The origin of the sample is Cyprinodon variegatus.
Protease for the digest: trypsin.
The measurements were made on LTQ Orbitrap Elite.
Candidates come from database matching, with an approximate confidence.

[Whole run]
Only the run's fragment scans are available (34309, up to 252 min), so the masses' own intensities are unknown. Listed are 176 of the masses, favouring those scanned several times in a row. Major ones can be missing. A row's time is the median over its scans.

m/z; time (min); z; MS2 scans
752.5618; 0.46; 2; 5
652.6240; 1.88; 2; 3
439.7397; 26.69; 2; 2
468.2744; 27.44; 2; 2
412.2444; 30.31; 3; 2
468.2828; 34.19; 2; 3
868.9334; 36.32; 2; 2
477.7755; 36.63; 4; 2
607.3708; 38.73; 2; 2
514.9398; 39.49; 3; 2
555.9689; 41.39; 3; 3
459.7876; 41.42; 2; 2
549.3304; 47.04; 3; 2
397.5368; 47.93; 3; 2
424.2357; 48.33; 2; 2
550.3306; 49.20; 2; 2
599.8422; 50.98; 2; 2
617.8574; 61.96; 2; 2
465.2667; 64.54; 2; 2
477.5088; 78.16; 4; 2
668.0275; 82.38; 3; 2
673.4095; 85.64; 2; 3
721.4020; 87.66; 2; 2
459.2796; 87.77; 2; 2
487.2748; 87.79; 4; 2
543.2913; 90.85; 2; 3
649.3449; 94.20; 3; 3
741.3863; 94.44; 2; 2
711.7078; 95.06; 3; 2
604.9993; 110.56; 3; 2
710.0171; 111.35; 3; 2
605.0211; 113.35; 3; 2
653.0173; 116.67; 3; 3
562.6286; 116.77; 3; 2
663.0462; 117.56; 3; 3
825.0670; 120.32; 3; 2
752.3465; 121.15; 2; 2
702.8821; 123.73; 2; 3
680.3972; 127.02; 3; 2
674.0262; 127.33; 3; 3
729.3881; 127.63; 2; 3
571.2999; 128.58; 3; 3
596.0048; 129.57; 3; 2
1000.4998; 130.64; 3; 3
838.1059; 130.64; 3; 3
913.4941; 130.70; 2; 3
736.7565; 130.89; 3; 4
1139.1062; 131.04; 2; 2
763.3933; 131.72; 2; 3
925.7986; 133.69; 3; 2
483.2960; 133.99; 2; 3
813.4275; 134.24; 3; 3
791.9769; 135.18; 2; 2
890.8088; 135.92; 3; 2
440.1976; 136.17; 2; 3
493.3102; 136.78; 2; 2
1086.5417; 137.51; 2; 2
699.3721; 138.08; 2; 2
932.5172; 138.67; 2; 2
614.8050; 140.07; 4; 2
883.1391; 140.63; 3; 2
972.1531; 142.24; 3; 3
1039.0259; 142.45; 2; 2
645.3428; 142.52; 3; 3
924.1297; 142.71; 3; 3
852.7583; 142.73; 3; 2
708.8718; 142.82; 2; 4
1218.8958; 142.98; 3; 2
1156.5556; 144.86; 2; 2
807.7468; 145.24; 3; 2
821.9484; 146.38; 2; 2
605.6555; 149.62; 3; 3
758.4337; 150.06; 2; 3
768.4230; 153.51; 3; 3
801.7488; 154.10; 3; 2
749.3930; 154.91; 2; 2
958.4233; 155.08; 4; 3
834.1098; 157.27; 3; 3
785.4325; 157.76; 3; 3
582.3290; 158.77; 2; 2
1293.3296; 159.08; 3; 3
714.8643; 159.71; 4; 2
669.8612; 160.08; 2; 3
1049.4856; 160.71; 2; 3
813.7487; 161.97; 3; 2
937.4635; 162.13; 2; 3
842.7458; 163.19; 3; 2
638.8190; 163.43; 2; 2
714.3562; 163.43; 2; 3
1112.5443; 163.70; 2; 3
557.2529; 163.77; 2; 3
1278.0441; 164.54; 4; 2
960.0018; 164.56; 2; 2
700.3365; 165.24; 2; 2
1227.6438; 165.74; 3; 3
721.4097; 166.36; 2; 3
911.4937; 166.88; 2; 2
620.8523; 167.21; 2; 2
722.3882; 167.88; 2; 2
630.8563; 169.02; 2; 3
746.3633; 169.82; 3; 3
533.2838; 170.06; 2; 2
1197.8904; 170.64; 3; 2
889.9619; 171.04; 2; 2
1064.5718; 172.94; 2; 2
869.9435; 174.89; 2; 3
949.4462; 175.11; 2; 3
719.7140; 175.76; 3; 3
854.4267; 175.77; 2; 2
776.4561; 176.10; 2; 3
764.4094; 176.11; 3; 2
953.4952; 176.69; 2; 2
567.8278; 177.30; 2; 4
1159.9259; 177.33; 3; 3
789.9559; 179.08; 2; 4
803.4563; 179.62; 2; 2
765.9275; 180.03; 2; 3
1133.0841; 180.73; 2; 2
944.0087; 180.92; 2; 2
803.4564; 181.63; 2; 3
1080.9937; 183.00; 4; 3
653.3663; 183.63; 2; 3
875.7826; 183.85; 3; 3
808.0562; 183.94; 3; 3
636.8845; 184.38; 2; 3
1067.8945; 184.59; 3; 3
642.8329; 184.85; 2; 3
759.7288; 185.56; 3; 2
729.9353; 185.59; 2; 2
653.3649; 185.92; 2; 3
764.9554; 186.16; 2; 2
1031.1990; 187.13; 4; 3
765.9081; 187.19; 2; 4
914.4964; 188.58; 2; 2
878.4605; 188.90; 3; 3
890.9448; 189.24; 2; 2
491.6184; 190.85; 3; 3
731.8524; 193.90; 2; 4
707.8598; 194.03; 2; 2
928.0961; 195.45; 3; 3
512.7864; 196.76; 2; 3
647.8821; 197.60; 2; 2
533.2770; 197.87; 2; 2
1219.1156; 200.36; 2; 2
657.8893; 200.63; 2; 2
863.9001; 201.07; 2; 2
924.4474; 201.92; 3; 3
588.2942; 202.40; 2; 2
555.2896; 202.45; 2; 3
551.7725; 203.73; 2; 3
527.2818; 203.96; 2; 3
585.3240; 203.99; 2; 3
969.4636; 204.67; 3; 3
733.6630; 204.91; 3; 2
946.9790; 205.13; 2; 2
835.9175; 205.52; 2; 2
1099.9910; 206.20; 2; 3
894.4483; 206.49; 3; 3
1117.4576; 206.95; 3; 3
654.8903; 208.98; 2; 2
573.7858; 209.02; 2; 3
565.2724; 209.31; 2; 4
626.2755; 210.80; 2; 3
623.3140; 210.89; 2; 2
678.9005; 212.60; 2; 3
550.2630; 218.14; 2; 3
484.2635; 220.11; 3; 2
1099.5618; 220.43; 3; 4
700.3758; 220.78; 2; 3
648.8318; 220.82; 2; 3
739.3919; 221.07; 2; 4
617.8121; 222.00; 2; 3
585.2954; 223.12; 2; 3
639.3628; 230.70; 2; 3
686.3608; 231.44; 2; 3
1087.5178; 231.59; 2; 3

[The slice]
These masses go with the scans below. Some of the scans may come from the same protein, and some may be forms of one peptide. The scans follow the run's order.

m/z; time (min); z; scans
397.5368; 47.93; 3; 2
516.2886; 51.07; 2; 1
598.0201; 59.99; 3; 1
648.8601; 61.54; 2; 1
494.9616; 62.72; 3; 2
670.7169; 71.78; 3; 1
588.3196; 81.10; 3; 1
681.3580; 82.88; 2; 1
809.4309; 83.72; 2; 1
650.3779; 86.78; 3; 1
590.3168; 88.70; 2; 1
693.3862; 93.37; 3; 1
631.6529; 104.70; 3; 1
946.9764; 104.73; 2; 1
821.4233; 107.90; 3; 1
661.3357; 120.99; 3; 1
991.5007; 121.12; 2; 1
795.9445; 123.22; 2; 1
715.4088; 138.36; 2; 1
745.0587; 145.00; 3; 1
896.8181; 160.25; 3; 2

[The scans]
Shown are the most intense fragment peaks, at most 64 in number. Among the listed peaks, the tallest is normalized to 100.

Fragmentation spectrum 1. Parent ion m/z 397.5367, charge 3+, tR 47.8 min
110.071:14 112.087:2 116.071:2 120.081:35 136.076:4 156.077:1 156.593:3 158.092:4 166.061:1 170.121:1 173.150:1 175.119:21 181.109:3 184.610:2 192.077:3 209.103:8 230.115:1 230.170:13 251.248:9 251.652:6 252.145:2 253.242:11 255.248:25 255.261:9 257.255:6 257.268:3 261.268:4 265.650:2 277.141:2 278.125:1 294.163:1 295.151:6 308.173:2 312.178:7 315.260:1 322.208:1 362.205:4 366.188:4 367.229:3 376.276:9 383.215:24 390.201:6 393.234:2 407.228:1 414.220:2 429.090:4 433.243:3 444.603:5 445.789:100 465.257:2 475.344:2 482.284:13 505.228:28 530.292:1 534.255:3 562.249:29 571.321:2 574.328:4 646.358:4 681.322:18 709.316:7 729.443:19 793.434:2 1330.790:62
ID: [TMT6plex]-C[Carbamidomethyl]DGFVAHR
Probability: 0.99
Protein: Vitellogenin domain-containing protein (A0A3Q2C9I7)
Peak labels: Imm-F (120.081), b3 (562.249), b2 (505.228), y3 (383.215), y1 (175.119), a4 (681.322), Imm-H (110.071), cleaved tag (230.170), y4 (482.284), y2 (312.178), b4 (709.316), y2-NH3 (295.151), b1 (390.201), y1-NH3 (158.092), y3-NH3 (366.188), a1 (362.205), a3 (534.255), y2^2 (156.593), internal-VAH (308.173), Imm-R-NH3 (112.087), y4-NH3 (465.257)

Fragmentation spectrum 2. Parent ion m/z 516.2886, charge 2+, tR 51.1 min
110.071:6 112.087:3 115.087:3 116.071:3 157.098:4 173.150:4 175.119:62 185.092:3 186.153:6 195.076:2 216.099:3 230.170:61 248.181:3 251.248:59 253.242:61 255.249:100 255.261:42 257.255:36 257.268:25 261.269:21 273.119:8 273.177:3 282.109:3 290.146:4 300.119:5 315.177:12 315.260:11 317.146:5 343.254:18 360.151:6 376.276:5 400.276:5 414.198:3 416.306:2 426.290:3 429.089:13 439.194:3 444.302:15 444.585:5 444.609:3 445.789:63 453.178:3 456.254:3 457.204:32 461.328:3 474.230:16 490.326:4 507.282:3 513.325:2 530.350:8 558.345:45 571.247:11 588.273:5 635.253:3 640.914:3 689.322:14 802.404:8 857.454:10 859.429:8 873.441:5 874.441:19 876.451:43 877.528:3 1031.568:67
ID: [TMT6plex]-LTNPSDR
Probability: 0.70
Protein: VAMP associated protein B and C (A0A3Q2C884), if the peptide is right
Peak labels: p (1031.568), y1 (175.119), cleaved tag (230.170), b3 (558.345), y4-NH3 (457.204), b1 (343.254), y4 (474.230), b2 (444.302), y6 (689.322), a1 (315.260), y5-NH3 (571.247), b6 (857.454), y2-NH3 (273.119), a3 (530.350), y3-NH3 (360.151), y5 (588.273), internal-PSD (300.119), y2 (290.146), Imm-R-NH3 (112.087), p-H2O^2 (507.282), internal-PSD-H2O (282.109), b2-H2O (426.290), a2 (416.306)

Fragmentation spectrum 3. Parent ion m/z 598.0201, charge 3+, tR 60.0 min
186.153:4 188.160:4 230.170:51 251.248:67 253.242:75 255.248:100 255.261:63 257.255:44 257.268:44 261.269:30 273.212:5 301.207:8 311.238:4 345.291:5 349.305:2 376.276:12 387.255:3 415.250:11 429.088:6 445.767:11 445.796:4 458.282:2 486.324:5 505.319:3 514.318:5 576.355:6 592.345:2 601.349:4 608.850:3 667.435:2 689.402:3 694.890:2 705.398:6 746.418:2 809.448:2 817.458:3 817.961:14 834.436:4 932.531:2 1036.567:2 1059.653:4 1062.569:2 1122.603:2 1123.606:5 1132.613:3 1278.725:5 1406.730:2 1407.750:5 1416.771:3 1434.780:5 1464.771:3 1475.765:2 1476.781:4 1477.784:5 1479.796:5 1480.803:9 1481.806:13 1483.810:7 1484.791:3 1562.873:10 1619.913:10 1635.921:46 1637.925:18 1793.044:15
ID: [TMT6plex]-ANVSK[TMT6plex]EEAEK[TMT6plex]
Probability: 0.90
Protein: Large ribosomal subunit protein bL12m (A0A3Q2CNU8)
Peak labels: cleaved tag (230.170), y1 (376.276), b2 (415.250), b1 (301.207), y3 (576.355), y4 (705.398), a1 (273.212), a3 (486.324), b3 (514.318), y7 (1278.725), b4 (601.349), y5 (834.436), b9 (1416.771), y2 (505.319), a2 (387.255), b7^2 (608.850), y8^2 (689.402), y9^2 (746.418), p-NH3^3 (592.345)

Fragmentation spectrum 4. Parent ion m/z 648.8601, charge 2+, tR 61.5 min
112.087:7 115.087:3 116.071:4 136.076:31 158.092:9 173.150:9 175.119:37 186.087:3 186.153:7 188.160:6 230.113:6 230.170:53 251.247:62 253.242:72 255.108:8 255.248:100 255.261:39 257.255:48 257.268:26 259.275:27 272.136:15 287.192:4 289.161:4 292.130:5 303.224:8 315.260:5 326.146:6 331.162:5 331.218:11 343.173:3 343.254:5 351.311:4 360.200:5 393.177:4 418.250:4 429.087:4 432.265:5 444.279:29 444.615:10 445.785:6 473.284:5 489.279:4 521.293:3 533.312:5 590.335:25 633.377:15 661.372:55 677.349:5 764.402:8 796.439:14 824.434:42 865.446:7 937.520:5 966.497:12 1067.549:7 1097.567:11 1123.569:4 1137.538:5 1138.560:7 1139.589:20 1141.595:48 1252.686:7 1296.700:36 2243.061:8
ID: [TMT6plex]-TTTGAYIANR
Probability: 0.99
Protein: Proteasome subunit beta (A0A3Q2D7G2)
Peak labels: b5 (661.372), cleaved tag (230.170), b6 (824.434), y1 (175.119), Imm-Y (136.076), b4 (590.335), y2-NH3 (272.136), a5 (633.377), a6 (796.439), y9 (966.497), b1 (331.218), y1-NH3 (158.092), a1 (303.224), y7 (764.402), Imm-R-NH3 (112.087), y8 (865.446), internal-TGA (230.113), y3 (360.200), internal-TTGA (331.162), internal-GAY (292.130), b3 (533.312), b2 (432.265), b7 (937.520), y4 (473.284), y2 (289.161), internal-TGAY (393.177), y3-NH3 (343.173)

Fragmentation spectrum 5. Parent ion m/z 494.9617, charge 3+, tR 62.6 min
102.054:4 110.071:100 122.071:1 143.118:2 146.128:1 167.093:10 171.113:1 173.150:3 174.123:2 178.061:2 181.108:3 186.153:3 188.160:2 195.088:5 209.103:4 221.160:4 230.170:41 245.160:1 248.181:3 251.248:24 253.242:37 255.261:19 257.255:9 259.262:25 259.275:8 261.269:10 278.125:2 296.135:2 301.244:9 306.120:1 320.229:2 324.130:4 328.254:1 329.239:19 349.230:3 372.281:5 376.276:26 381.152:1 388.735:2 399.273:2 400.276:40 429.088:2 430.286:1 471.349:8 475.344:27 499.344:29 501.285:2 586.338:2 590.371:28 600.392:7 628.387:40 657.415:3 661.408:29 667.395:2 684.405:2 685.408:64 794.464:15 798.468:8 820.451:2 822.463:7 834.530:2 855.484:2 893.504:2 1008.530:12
ID: [TMT6plex]-VAVEGHADVK[TMT6plex]
Probability: 0.99
Protein: Vitellogenin domain-containing protein (A0A3Q2C9I7)
Peak labels: Imm-H (110.071), b5 (685.408), cleaved tag (230.170), b2 (400.276), b4 (628.387), b3 (499.344), y4 (661.408), y3 (590.371), y2 (475.344), y1 (376.276), b1 (329.239), b8 (1008.530), internal-GH-CO (167.093), a1 (301.244), y5 (798.468), a3 (471.349), a4 (600.392), b6 (822.463), internal-GH (195.088), a2 (372.281), Imm-E (102.054), internal-EGH (324.130), internal-HA (209.103), a5 (657.415), internal-HA-CO (181.108), b7 (893.504), b5-H2O (667.395), internal-AV-CO (143.118), y6 (855.484), internal-AV (171.113), internal-EGH-H2O (306.120), internal-GHAD (381.152)

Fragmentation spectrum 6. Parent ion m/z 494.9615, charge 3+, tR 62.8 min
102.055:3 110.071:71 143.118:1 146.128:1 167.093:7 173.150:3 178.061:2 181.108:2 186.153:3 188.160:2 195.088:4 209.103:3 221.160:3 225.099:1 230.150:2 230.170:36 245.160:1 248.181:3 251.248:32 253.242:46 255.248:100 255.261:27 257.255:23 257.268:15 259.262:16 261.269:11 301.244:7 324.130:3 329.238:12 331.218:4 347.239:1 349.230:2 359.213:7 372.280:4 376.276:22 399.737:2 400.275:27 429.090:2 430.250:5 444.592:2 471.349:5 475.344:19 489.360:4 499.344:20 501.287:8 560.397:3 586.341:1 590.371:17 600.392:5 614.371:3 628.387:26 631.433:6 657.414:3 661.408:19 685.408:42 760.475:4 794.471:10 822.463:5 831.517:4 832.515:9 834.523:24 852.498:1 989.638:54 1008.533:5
Same precursor as scan 5 and at about the same time. Shared peaks include scan 5's b4, b5, b6, b8, y1, y2, y3 and y4.
ID: [TMT6plex]-VAVEGHADVK[TMT6plex]
Probability: 0.99
Protein: Vitellogenin domain-containing protein (A0A3Q2C9I7)
Peak labels: Imm-H (110.071), b5 (685.408), cleaved tag (230.170), b2 (400.275), b4 (628.387), y1 (376.276), b3 (499.344), y4 (661.408), y2 (475.344), y3 (590.371), b1 (329.238), a6 (794.471), a1 (301.244), b8 (1008.533), b6 (822.463), a3 (471.349), a4 (600.392), a2 (372.280), Imm-E (102.055), a5 (657.414), internal-EGH (324.130), y5^2 (399.737)

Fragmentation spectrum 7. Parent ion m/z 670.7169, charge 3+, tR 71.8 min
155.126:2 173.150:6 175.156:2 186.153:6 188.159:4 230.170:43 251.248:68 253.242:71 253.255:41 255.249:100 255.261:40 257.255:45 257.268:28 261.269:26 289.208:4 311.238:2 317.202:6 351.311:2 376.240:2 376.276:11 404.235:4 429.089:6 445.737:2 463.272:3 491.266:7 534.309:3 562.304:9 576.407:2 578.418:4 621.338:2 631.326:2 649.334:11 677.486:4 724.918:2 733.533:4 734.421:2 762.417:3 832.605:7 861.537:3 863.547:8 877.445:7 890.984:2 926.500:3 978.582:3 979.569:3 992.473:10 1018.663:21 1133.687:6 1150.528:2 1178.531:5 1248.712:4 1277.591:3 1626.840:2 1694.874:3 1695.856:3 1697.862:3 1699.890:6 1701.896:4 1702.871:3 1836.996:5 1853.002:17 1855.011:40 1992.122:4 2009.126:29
ID: [TMT6plex]-SSSASLDDGEVK[TMT6plex]K[TMT6plex]
Probability: 0.99
Protein: VAMP associated protein B and C (A0A3Q2C884)
Peak labels: cleaved tag (230.170), y5 (1018.663), b5 (649.334), y1 (376.276), b8 (992.473), b4 (562.304), b3 (491.266), b7 (877.445), y3 (832.605), b1 (317.202), y6 (1133.687), b10 (1178.531), b2 (404.235), y7 (1248.712), y2 (733.533), a1 (289.208), a3 (463.272), b11 (1277.591), b6 (762.417), a4 (534.309), a5 (621.338), a2 (376.240), b5-H2O (631.326), y9^2 (724.918), a6 (734.421)

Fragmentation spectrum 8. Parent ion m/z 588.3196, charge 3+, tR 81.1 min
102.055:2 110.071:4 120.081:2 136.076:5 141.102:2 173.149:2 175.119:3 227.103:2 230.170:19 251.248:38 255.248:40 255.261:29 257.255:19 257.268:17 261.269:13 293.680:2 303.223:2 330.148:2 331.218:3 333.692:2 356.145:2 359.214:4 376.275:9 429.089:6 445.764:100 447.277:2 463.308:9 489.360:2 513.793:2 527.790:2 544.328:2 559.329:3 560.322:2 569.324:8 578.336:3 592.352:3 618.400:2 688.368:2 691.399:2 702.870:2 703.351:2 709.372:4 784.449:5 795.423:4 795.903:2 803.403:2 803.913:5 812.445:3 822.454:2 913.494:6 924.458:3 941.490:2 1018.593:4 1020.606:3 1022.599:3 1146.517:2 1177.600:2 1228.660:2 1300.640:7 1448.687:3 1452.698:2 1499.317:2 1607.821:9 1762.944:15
ID: [TMT6plex]-EARPEELMDSK[TMT6plex]
Probability: 0.99
Protein: VAMP associated protein B and C (A0A3Q2C884)
Peak labels: cleaved tag (230.170), p (1762.944), y2 (463.308), y1 (376.275), b3-NH3 (569.324), b9 (1300.640), a6 (913.494), a5 (784.449), y4 (709.372), b1 (359.214), b5-NH3 (795.423), b6-NH3 (924.458), a1 (331.218), b5 (812.445), y3 (578.336), Imm-E (102.055), y10^2 (702.870), y5 (822.454), b7^2 (527.790), b4-NH3^2 (333.692), y8 (1177.600), b6 (941.490), y3-H2O (560.322), b3^2 (293.680)

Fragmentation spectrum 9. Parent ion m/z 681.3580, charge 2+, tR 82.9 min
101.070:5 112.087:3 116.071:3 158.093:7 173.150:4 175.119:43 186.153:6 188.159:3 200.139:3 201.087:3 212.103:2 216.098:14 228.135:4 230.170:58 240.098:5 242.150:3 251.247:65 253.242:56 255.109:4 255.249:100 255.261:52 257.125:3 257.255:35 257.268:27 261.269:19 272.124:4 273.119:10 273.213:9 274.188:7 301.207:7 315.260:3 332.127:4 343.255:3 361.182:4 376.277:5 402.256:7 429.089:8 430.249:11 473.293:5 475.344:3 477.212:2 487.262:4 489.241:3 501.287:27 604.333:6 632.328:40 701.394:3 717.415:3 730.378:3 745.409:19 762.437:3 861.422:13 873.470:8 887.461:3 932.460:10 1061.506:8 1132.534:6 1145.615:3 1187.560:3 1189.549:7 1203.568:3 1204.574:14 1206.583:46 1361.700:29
ID: [TMT6plex]-AEAMLQQADR
Probability: 0.99
Protein: Plastin-3 (A0A3Q2G5Y3)
Peak labels: cleaved tag (230.170), y1 (175.119), b4 (632.328), p (1361.700), b3 (501.287), b5 (745.409), y7 (861.422), b2 (430.249), y2-NH3 (273.119), y8 (932.460), a1 (273.213), y9 (1061.506), b6 (873.470), y1-NH3 (158.093), b1 (301.207), a2 (402.256), a4 (604.333), Imm-Q (101.070), a3 (473.293), y3 (361.182), internal-EAM (332.127), a5 (717.415), y6 (730.378), Imm-R-NH3 (112.087), y4 (489.241)

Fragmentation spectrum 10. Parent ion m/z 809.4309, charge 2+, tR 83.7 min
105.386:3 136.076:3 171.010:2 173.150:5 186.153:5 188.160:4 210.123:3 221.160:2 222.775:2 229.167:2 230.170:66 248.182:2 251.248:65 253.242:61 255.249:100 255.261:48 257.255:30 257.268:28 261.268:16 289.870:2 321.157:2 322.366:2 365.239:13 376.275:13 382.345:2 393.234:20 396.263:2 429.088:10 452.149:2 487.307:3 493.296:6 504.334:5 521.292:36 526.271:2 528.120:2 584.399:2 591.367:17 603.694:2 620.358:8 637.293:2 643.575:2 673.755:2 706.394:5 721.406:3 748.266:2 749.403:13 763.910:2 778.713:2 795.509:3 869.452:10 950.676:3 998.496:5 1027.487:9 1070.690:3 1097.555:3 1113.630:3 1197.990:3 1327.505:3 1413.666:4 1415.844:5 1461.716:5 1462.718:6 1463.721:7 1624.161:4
ID: [TMT6plex]-YQVEYDSQK[TMT6plex]
Probability: 0.99
Protein: Transmembrane protein 11 (A0A3Q2D769)
Peak labels: cleaved tag (230.170), b2 (521.292), b1 (393.234), y3 (591.367), a1 (365.239), b4 (749.403), y1 (376.275), y5 (869.452), b6 (1027.487), b3 (620.358), a2 (493.296), y2 (504.334), y6 (998.496), y4 (706.394), y2-NH3 (487.307), a4 (721.406), Imm-Y (136.076)

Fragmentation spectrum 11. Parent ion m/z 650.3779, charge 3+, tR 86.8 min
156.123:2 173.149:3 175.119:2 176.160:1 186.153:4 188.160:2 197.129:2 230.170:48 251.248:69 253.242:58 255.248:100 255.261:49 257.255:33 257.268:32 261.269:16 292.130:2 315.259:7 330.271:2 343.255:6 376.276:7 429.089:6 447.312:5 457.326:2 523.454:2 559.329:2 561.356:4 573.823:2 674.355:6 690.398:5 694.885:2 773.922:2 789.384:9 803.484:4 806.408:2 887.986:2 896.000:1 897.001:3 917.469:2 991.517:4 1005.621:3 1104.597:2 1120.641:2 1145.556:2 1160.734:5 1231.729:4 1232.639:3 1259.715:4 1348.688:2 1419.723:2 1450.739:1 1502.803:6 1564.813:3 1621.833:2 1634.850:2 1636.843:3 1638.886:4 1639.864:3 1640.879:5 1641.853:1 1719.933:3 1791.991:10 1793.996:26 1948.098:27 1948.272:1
ID: [TMT6plex]-LSEDDK[TMT6plex]LENAK[TMT6plex]
Probability: 0.90
Protein: Plastin-3 (A0A3Q2G5Y3)
Peak labels: cleaved tag (230.170), b5 (789.384), a1 (315.259), y1 (376.276), b4 (674.355), b1 (343.255), b9 (1502.803), y4 (690.398), y6 (1160.734), y2 (447.312), a7 (1231.729), y5 (803.484), y3 (561.356), b7 (1259.715), b6^2 (573.823), b3 (559.329), b8^2 (694.885)

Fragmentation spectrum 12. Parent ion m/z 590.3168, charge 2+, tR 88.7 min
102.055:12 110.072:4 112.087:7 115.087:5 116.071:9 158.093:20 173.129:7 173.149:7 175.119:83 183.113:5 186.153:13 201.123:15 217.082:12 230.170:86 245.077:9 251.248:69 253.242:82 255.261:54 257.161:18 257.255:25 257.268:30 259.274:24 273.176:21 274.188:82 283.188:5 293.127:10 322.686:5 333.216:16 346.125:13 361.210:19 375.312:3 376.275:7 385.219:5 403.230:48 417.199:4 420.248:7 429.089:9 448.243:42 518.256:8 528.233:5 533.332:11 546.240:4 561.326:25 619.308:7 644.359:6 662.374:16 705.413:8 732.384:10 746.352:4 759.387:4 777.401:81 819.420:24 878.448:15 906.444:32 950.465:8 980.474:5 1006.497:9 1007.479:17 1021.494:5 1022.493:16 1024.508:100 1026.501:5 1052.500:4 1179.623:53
ID: [TMT6plex]-MSLTDERV
Probability: 0.99
Protein: Vitellogenin domain-containing protein (A0A3Q2C9I7)
Peak labels: cleaved tag (230.170), y2 (274.188), b5 (777.401), p (1179.623), y3 (403.230), b2 (448.243), b6 (906.444), b3 (561.326), y7 (819.420), b1 (361.210), y2-NH3 (257.161), b4 (662.374), a1 (333.216), a6 (878.448), internal-TDE (346.125), Imm-E (102.055), a3 (533.332), y6 (732.384), y4 (518.256), y5 (619.308), Imm-R-NH3 (112.087), a2 (420.248), b4-H2O (644.359), y3-H2O (385.219), b5-H2O (759.387), internal-SLTD (417.199)

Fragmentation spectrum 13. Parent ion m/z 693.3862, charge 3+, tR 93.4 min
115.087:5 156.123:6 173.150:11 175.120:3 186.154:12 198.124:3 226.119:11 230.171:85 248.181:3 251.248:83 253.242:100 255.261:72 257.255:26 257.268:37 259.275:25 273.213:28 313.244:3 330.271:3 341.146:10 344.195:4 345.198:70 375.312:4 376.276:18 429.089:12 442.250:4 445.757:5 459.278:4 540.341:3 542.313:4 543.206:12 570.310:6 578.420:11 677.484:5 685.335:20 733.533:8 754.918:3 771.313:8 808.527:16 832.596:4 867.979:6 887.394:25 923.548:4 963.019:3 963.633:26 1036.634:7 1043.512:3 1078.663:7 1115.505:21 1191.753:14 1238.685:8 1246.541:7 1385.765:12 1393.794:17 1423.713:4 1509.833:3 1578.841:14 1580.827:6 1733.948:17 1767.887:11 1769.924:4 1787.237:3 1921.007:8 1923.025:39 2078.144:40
ID: [TMT6plex]-DPQDSDIDMVK[TMT6plex]K[TMT6plex]
Probability: 0.99
Protein: Vitellogenin domain-containing protein (A0A3Q2C9I7)
Peak labels: cleaved tag (230.171), b1 (345.198), p (2078.144), y4 (963.633), b6 (887.394), b8 (1115.505), b4 (685.335), y1 (376.276), y8 (1393.794), y11 (1733.948), y6 (1191.753), internal-PQDSD (543.206), internal-PQD (341.146), y2 (733.533), y5 (1078.663), b9 (1246.541), b3 (570.310), a3 (542.313), b2 (442.250), y3 (832.596), y9^2 (754.918)

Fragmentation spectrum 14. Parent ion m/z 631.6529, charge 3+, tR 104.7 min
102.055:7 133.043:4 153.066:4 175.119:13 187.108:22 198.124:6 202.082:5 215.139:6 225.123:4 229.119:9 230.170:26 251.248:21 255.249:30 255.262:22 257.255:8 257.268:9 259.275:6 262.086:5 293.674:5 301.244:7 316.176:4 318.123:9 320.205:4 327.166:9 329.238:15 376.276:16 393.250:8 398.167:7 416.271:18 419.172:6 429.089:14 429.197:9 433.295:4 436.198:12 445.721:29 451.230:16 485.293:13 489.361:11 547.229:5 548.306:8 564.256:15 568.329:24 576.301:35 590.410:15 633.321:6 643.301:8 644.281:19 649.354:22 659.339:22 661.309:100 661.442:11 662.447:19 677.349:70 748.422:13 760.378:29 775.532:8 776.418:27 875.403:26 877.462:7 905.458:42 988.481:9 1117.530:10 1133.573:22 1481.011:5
ID: [TMT6plex]-VSC[Carbamidomethyl]TVEIDVPQTC[Carbamidomethyl]R
Probability: 0.99
Protein: Vitellogenin domain-containing protein (A0A3Q2C9I7)
Peak labels: y5 (661.309), b4 (677.349), b6 (905.458), b3 (576.301), y6 (760.378), b5 (776.418), y7 (875.403), cleaved tag (230.170), b8 (1133.573), a4 (649.354), y5-NH3 (644.281), b2 (416.271), b1 (329.238), y4 (564.256), a5 (748.422), y1 (175.119), y3 (436.198), y9 (1117.530), internal-PQT (327.166), y8 (988.481), internal-VE (229.119), y7-H2O^2 (429.197), y2-NH3 (318.123), y5-H2O (643.301), a3 (548.306), a6 (877.462), a1 (301.244), Imm-E (102.055), y3-NH3 (419.172), internal-C[Carbamidomethyl]T (262.086), y4-NH3 (547.229), Imm-C(cam) (133.043)

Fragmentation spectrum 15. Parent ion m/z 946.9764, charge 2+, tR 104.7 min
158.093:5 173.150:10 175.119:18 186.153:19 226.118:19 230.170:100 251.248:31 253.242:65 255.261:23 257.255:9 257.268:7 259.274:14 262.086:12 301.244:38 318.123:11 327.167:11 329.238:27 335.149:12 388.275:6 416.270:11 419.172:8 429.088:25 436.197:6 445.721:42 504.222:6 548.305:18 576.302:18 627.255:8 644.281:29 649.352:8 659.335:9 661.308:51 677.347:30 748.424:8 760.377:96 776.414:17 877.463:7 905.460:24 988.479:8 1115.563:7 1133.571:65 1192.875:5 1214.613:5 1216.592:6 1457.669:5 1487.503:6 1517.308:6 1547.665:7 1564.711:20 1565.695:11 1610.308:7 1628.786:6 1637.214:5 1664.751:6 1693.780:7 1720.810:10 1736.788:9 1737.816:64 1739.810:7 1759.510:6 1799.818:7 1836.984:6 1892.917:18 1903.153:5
Same neutral mass as scan 14, in a different charge state and at about the same time. The peaks in common include scan 14's b5, b6, b8, y1, y3, y5, y6 and y8.
ID: [TMT6plex]-VSC[Carbamidomethyl]TVEIDVPQTC[Carbamidomethyl]R
Probability: 0.99
Protein: Vitellogenin domain-containing protein (A0A3Q2C9I7)
Peak labels: cleaved tag (230.170), y6 (760.377), b8 (1133.571), y5 (661.308), a1 (301.244), b4 (677.347), y5-NH3 (644.281), b1 (329.238), b6 (905.460), y13 (1564.711), internal-PQ (226.118), a3 (548.305), y1 (175.119), b3 (576.302), b5 (776.414), internal-C[Carbamidomethyl]T (262.086), y2 (335.149), y2-NH3 (318.123), internal-PQT (327.167), b2 (416.270), a4 (649.352), a5 (748.424), y3-NH3 (419.172), y8 (988.479), a6 (877.463), b8-H2O (1115.563), y10 (1216.592), a2 (388.275), y3 (436.197), y1-NH3 (158.093)

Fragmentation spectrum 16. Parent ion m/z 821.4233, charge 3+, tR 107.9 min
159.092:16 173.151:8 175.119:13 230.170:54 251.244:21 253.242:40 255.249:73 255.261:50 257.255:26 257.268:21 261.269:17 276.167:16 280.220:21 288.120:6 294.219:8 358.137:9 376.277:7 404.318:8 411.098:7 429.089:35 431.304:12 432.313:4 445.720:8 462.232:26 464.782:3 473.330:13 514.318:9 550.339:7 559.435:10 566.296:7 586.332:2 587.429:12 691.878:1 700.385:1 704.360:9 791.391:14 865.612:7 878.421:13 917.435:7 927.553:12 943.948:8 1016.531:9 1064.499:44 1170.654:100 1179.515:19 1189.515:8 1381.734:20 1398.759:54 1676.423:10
ID: [TMT6plex]-K[TMT6plex]PENQDIDWSSIEGETR
Probability: 0.99
Protein: a variant or close relative of Plastin-3 (A0A3Q2G5Y3)
Peak labels: b6 (1170.654), b8 (1398.759), cleaved tag (230.170), y9 (1064.499), y4 (462.232), b8-NH3 (1381.734), y10 (1179.515), Imm-W (159.092), y2 (276.167), y7 (791.391), y8 (878.421), y1 (175.119), b1 (587.429), a1 (559.435), internal-NQD (358.137), y6 (704.360), b1^2 (294.219), internal-GET (288.120)

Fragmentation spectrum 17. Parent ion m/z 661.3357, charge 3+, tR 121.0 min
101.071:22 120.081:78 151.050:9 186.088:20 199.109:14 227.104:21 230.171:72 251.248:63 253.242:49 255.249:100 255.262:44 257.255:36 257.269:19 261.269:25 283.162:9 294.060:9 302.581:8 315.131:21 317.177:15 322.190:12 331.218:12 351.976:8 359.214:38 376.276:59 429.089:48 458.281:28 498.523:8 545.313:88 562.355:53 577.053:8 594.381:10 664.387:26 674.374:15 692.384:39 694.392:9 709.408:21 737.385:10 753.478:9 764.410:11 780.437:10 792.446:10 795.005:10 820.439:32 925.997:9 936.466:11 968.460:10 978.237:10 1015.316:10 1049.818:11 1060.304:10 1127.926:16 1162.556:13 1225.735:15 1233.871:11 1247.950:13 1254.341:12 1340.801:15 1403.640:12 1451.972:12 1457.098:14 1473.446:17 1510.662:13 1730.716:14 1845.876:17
ID: [TMT6plex]-EVSFQPEGDSDWK[TMT6plex]
Probability: 0.99
Protein: Complement component 1 Q subcomponent-binding protein, mitochondrial (A0A3Q2CUA0)
Peak labels: b3 (545.313), Imm-F (120.081), cleaved tag (230.171), y1 (376.276), y2 (562.355), b4 (692.384), b1 (359.214), b5 (820.439), b2 (458.281), a4 (664.387), Imm-Q (101.071), b4-H2O (674.374), y8 (1162.556), a1 (331.218), y4 (764.410), y6 (936.466), a5 (792.446)

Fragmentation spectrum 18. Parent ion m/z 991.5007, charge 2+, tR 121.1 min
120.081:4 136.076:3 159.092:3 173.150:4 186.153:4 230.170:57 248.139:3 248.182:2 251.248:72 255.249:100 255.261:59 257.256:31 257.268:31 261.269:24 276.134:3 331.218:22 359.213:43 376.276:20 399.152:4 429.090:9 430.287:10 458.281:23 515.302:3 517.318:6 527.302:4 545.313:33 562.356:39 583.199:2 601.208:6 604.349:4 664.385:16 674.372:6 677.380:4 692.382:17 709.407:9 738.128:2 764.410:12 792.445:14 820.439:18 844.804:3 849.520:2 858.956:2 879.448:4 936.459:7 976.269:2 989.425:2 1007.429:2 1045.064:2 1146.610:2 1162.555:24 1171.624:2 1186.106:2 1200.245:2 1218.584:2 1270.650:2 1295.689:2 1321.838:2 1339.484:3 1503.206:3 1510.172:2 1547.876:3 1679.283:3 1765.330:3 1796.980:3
Same neutral mass as scan 17, at another charge and at about the same time. Recurring here: that scan's b3, b4, b5, y1, y2, y4, y6 and y8.
ID: [TMT6plex]-EVSFQPEGDSDWK[TMT6plex]
Probability: 0.99
Protein: Complement component 1 Q subcomponent-binding protein, mitochondrial (A0A3Q2CUA0)
Peak labels: cleaved tag (230.170), b1 (359.213), y2 (562.356), b3 (545.313), y8 (1162.555), b2 (458.281), a1 (331.218), y1 (376.276), b5 (820.439), b4 (692.382), a4 (664.385), a5 (792.445), y4 (764.410), a2 (430.287), y6 (936.459), b4-H2O (674.372), internal-PEGDSD (601.208), a3 (517.318), Imm-F (120.081), y3 (677.380), b3-H2O (527.302), y5 (879.448), internal-PEGD (399.152), Imm-W (159.092), b9 (1218.584)

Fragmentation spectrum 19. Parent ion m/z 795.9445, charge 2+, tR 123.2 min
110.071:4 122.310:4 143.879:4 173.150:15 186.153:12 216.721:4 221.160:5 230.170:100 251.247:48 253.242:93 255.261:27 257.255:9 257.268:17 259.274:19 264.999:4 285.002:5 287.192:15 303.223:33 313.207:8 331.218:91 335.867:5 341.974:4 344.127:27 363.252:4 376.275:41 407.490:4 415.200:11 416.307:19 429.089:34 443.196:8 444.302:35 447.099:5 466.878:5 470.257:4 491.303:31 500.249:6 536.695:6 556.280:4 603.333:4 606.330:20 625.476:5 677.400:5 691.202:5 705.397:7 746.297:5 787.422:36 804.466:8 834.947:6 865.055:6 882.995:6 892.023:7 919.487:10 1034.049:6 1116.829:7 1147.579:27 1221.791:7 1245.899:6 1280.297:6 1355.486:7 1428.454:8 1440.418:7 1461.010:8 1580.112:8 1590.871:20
ID: [TMT6plex]-TLPMDVVDDK[TMT6plex]
Probability: 0.99
Protein: Vitellogenin domain-containing protein (A0A3Q2C9I7)
Peak labels: cleaved tag (230.170), b1 (331.218), y1 (376.275), b5 (787.422), b2 (444.302), a1 (303.223), y2 (491.303), internal-PMD (344.127), y8 (1147.579), y3 (606.330), p (1590.871), a2 (416.307), y6 (919.487), internal-PMDV (443.196), y5 (804.466), y4 (705.397)

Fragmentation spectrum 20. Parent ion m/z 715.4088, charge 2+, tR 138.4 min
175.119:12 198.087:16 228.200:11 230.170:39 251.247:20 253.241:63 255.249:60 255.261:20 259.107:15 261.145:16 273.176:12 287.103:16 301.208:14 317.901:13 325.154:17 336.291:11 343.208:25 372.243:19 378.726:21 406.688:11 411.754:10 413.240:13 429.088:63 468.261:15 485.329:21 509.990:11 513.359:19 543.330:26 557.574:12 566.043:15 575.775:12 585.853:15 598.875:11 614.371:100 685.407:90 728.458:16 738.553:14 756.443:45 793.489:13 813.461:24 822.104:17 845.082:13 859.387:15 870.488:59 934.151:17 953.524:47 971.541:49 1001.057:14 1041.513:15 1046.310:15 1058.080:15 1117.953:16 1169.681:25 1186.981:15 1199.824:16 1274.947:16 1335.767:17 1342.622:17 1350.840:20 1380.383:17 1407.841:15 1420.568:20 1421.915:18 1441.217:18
ID: [TMT6plex]-AALEAAGGTVVLE
Probability: 0.99
Protein: Large ribosomal subunit protein bL12m (A0A3Q2CNU8)
Peak labels: b4 (614.371), b5 (685.407), b8 (870.488), b9 (971.541), b9-H2O (953.524), b6 (756.443), cleaved tag (230.170), b11 (1169.681), b7 (813.461), b3 (485.329), b2 (372.243), y2 (261.145), b1 (301.208)

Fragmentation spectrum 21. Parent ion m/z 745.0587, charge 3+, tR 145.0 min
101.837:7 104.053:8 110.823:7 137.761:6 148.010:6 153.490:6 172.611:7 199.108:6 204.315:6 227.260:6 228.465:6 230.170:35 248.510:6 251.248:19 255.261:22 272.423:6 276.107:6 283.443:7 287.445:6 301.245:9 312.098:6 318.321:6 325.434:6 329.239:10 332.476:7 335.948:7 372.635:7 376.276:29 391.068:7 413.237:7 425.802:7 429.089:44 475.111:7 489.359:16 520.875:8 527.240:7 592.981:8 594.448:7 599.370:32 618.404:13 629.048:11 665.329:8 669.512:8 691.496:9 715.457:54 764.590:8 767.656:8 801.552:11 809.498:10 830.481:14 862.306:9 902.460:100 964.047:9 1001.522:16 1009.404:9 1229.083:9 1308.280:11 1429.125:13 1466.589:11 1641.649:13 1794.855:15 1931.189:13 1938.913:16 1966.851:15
ID: [TMT6plex]-VVGNMGDVMEAADPEIK[TMT6plex]
Probability: 0.99
Protein: Vitellogenin domain-containing protein (A0A3Q2C9I7)
Peak labels: b7 (902.460), y4 (715.457), cleaved tag (230.170), b4 (599.370), y1 (376.276), b8 (1001.522), y2 (489.359), y5 (830.481), y3 (618.404), b1 (329.239), a1 (301.245), Imm-M (104.053)

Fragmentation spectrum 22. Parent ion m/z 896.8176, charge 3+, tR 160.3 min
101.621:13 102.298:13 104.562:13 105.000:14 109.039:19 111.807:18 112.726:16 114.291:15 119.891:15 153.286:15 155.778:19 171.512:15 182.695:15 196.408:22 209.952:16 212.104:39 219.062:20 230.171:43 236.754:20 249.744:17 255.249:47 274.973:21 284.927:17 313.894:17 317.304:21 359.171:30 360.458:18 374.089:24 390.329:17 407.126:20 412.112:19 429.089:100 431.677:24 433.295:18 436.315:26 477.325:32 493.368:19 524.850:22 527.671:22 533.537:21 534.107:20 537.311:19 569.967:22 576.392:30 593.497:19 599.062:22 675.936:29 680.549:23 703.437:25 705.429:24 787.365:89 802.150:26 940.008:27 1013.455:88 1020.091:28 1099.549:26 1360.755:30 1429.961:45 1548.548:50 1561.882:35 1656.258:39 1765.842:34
ID: [TMT6plex]-SPEDEPEIVSTPNFVIEVTK[TMT6plex]
Probability: 0.90
Protein: Complement component 1 Q subcomponent-binding protein, mitochondrial (A0A3Q2CUA0)
Peak labels: b5 (787.365), b7 (1013.455), cleaved tag (230.171), y2 (477.325), y3 (576.392), y4 (705.429)

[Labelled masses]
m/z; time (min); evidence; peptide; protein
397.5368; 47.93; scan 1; [TMT6plex]-C[Carbamidomethyl]DGFVAHR; Vitellogenin domain-containing protein (A0A3Q2C9I7)
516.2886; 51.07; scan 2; [TMT6plex]-LTNPSDR (uncertain); VAMP associated protein B and C (A0A3Q2C884), if the peptide is right
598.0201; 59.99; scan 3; [TMT6plex]-ANVSK[TMT6plex]EEAEK[TMT6plex]; Large ribosomal subunit protein bL12m (A0A3Q2CNU8)
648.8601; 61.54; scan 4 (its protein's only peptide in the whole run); [TMT6plex]-TTTGAYIANR; Proteasome subunit beta (A0A3Q2D7G2) (rests on one peptide)
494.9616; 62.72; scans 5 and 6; [TMT6plex]-VAVEGHADVK[TMT6plex]; Vitellogenin domain-containing protein (A0A3Q2C9I7)
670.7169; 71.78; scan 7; [TMT6plex]-SSSASLDDGEVK[TMT6plex]K[TMT6plex]; VAMP associated protein B and C (A0A3Q2C884)
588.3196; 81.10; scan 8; [TMT6plex]-EARPEELMDSK[TMT6plex]; VAMP associated protein B and C (A0A3Q2C884)
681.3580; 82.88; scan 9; [TMT6plex]-AEAMLQQADR; Plastin-3 (A0A3Q2G5Y3)
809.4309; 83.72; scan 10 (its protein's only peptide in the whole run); [TMT6plex]-YQVEYDSQK[TMT6plex]; Transmembrane protein 11 (A0A3Q2D769) (rests on one peptide)
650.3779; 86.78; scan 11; [TMT6plex]-LSEDDK[TMT6plex]LENAK[TMT6plex]; Plastin-3 (A0A3Q2G5Y3)
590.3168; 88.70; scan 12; [TMT6plex]-MSLTDERV; Vitellogenin domain-containing protein (A0A3Q2C9I7)
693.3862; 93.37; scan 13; [TMT6plex]-DPQDSDIDMVK[TMT6plex]K[TMT6plex]; Vitellogenin domain-containing protein (A0A3Q2C9I7)
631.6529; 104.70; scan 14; [TMT6plex]-VSC[Carbamidomethyl]TVEIDVPQTC[Carbamidomethyl]R; Vitellogenin domain-containing protein (A0A3Q2C9I7)
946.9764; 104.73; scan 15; [TMT6plex]-VSC[Carbamidomethyl]TVEIDVPQTC[Carbamidomethyl]R; Vitellogenin domain-containing protein (A0A3Q2C9I7)
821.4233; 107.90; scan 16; [TMT6plex]-K[TMT6plex]PENQDIDWSSIEGETR; a variant or close relative of Plastin-3 (A0A3Q2G5Y3)
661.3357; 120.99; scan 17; [TMT6plex]-EVSFQPEGDSDWK[TMT6plex]; Complement component 1 Q subcomponent-binding protein, mitochondrial (A0A3Q2CUA0)
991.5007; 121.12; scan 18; [TMT6plex]-EVSFQPEGDSDWK[TMT6plex]; Complement component 1 Q subcomponent-binding protein, mitochondrial (A0A3Q2CUA0)
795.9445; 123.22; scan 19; [TMT6plex]-TLPMDVVDDK[TMT6plex]; Vitellogenin domain-containing protein (A0A3Q2C9I7)
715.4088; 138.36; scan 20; [TMT6plex]-AALEAAGGTVVLE; Large ribosomal subunit protein bL12m (A0A3Q2CNU8)
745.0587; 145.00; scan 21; [TMT6plex]-VVGNMGDVMEAADPEIK[TMT6plex]; Vitellogenin domain-containing protein (A0A3Q2C9I7)
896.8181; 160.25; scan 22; [TMT6plex]-SPEDEPEIVSTPNFVIEVTK[TMT6plex]; Complement component 1 Q subcomponent-binding protein, mitochondrial (A0A3Q2CUA0)

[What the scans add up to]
- Scans 1, 5, 6, 12, 13, 14, 15, 19 and 21: 7 peptides of Vitellogenin domain-containing protein (A0A3Q2C9I7). These scans cover residues 66-79, 123-132, 199-206, 295-304, 478-494, 521-528 and 549-560 of its 808 residues.
- Scans 3 and 20: 2 peptides of Large ribosomal subunit protein bL12m (A0A3Q2CNU8). These scans cover residues 171-180 and 183-195 of its 195 residues.
- Scans 7 and 8: 2 peptides of VAMP associated protein B and C (A0A3Q2C884). These scans cover residues 108-118 and 157-169 of its 247 residues. Scan 2 may belong here too.
- Scans 9, 11 and 16: 3 peptides of Plastin-3 (A0A3Q2G5Y3) or of its close relatives.
- Scans 17, 18 and 22: 2 peptides of Complement component 1 Q subcomponent-binding protein, mitochondrial (A0A3Q2CUA0). These scans cover residues 165-184 and 218-230 of its 292 residues.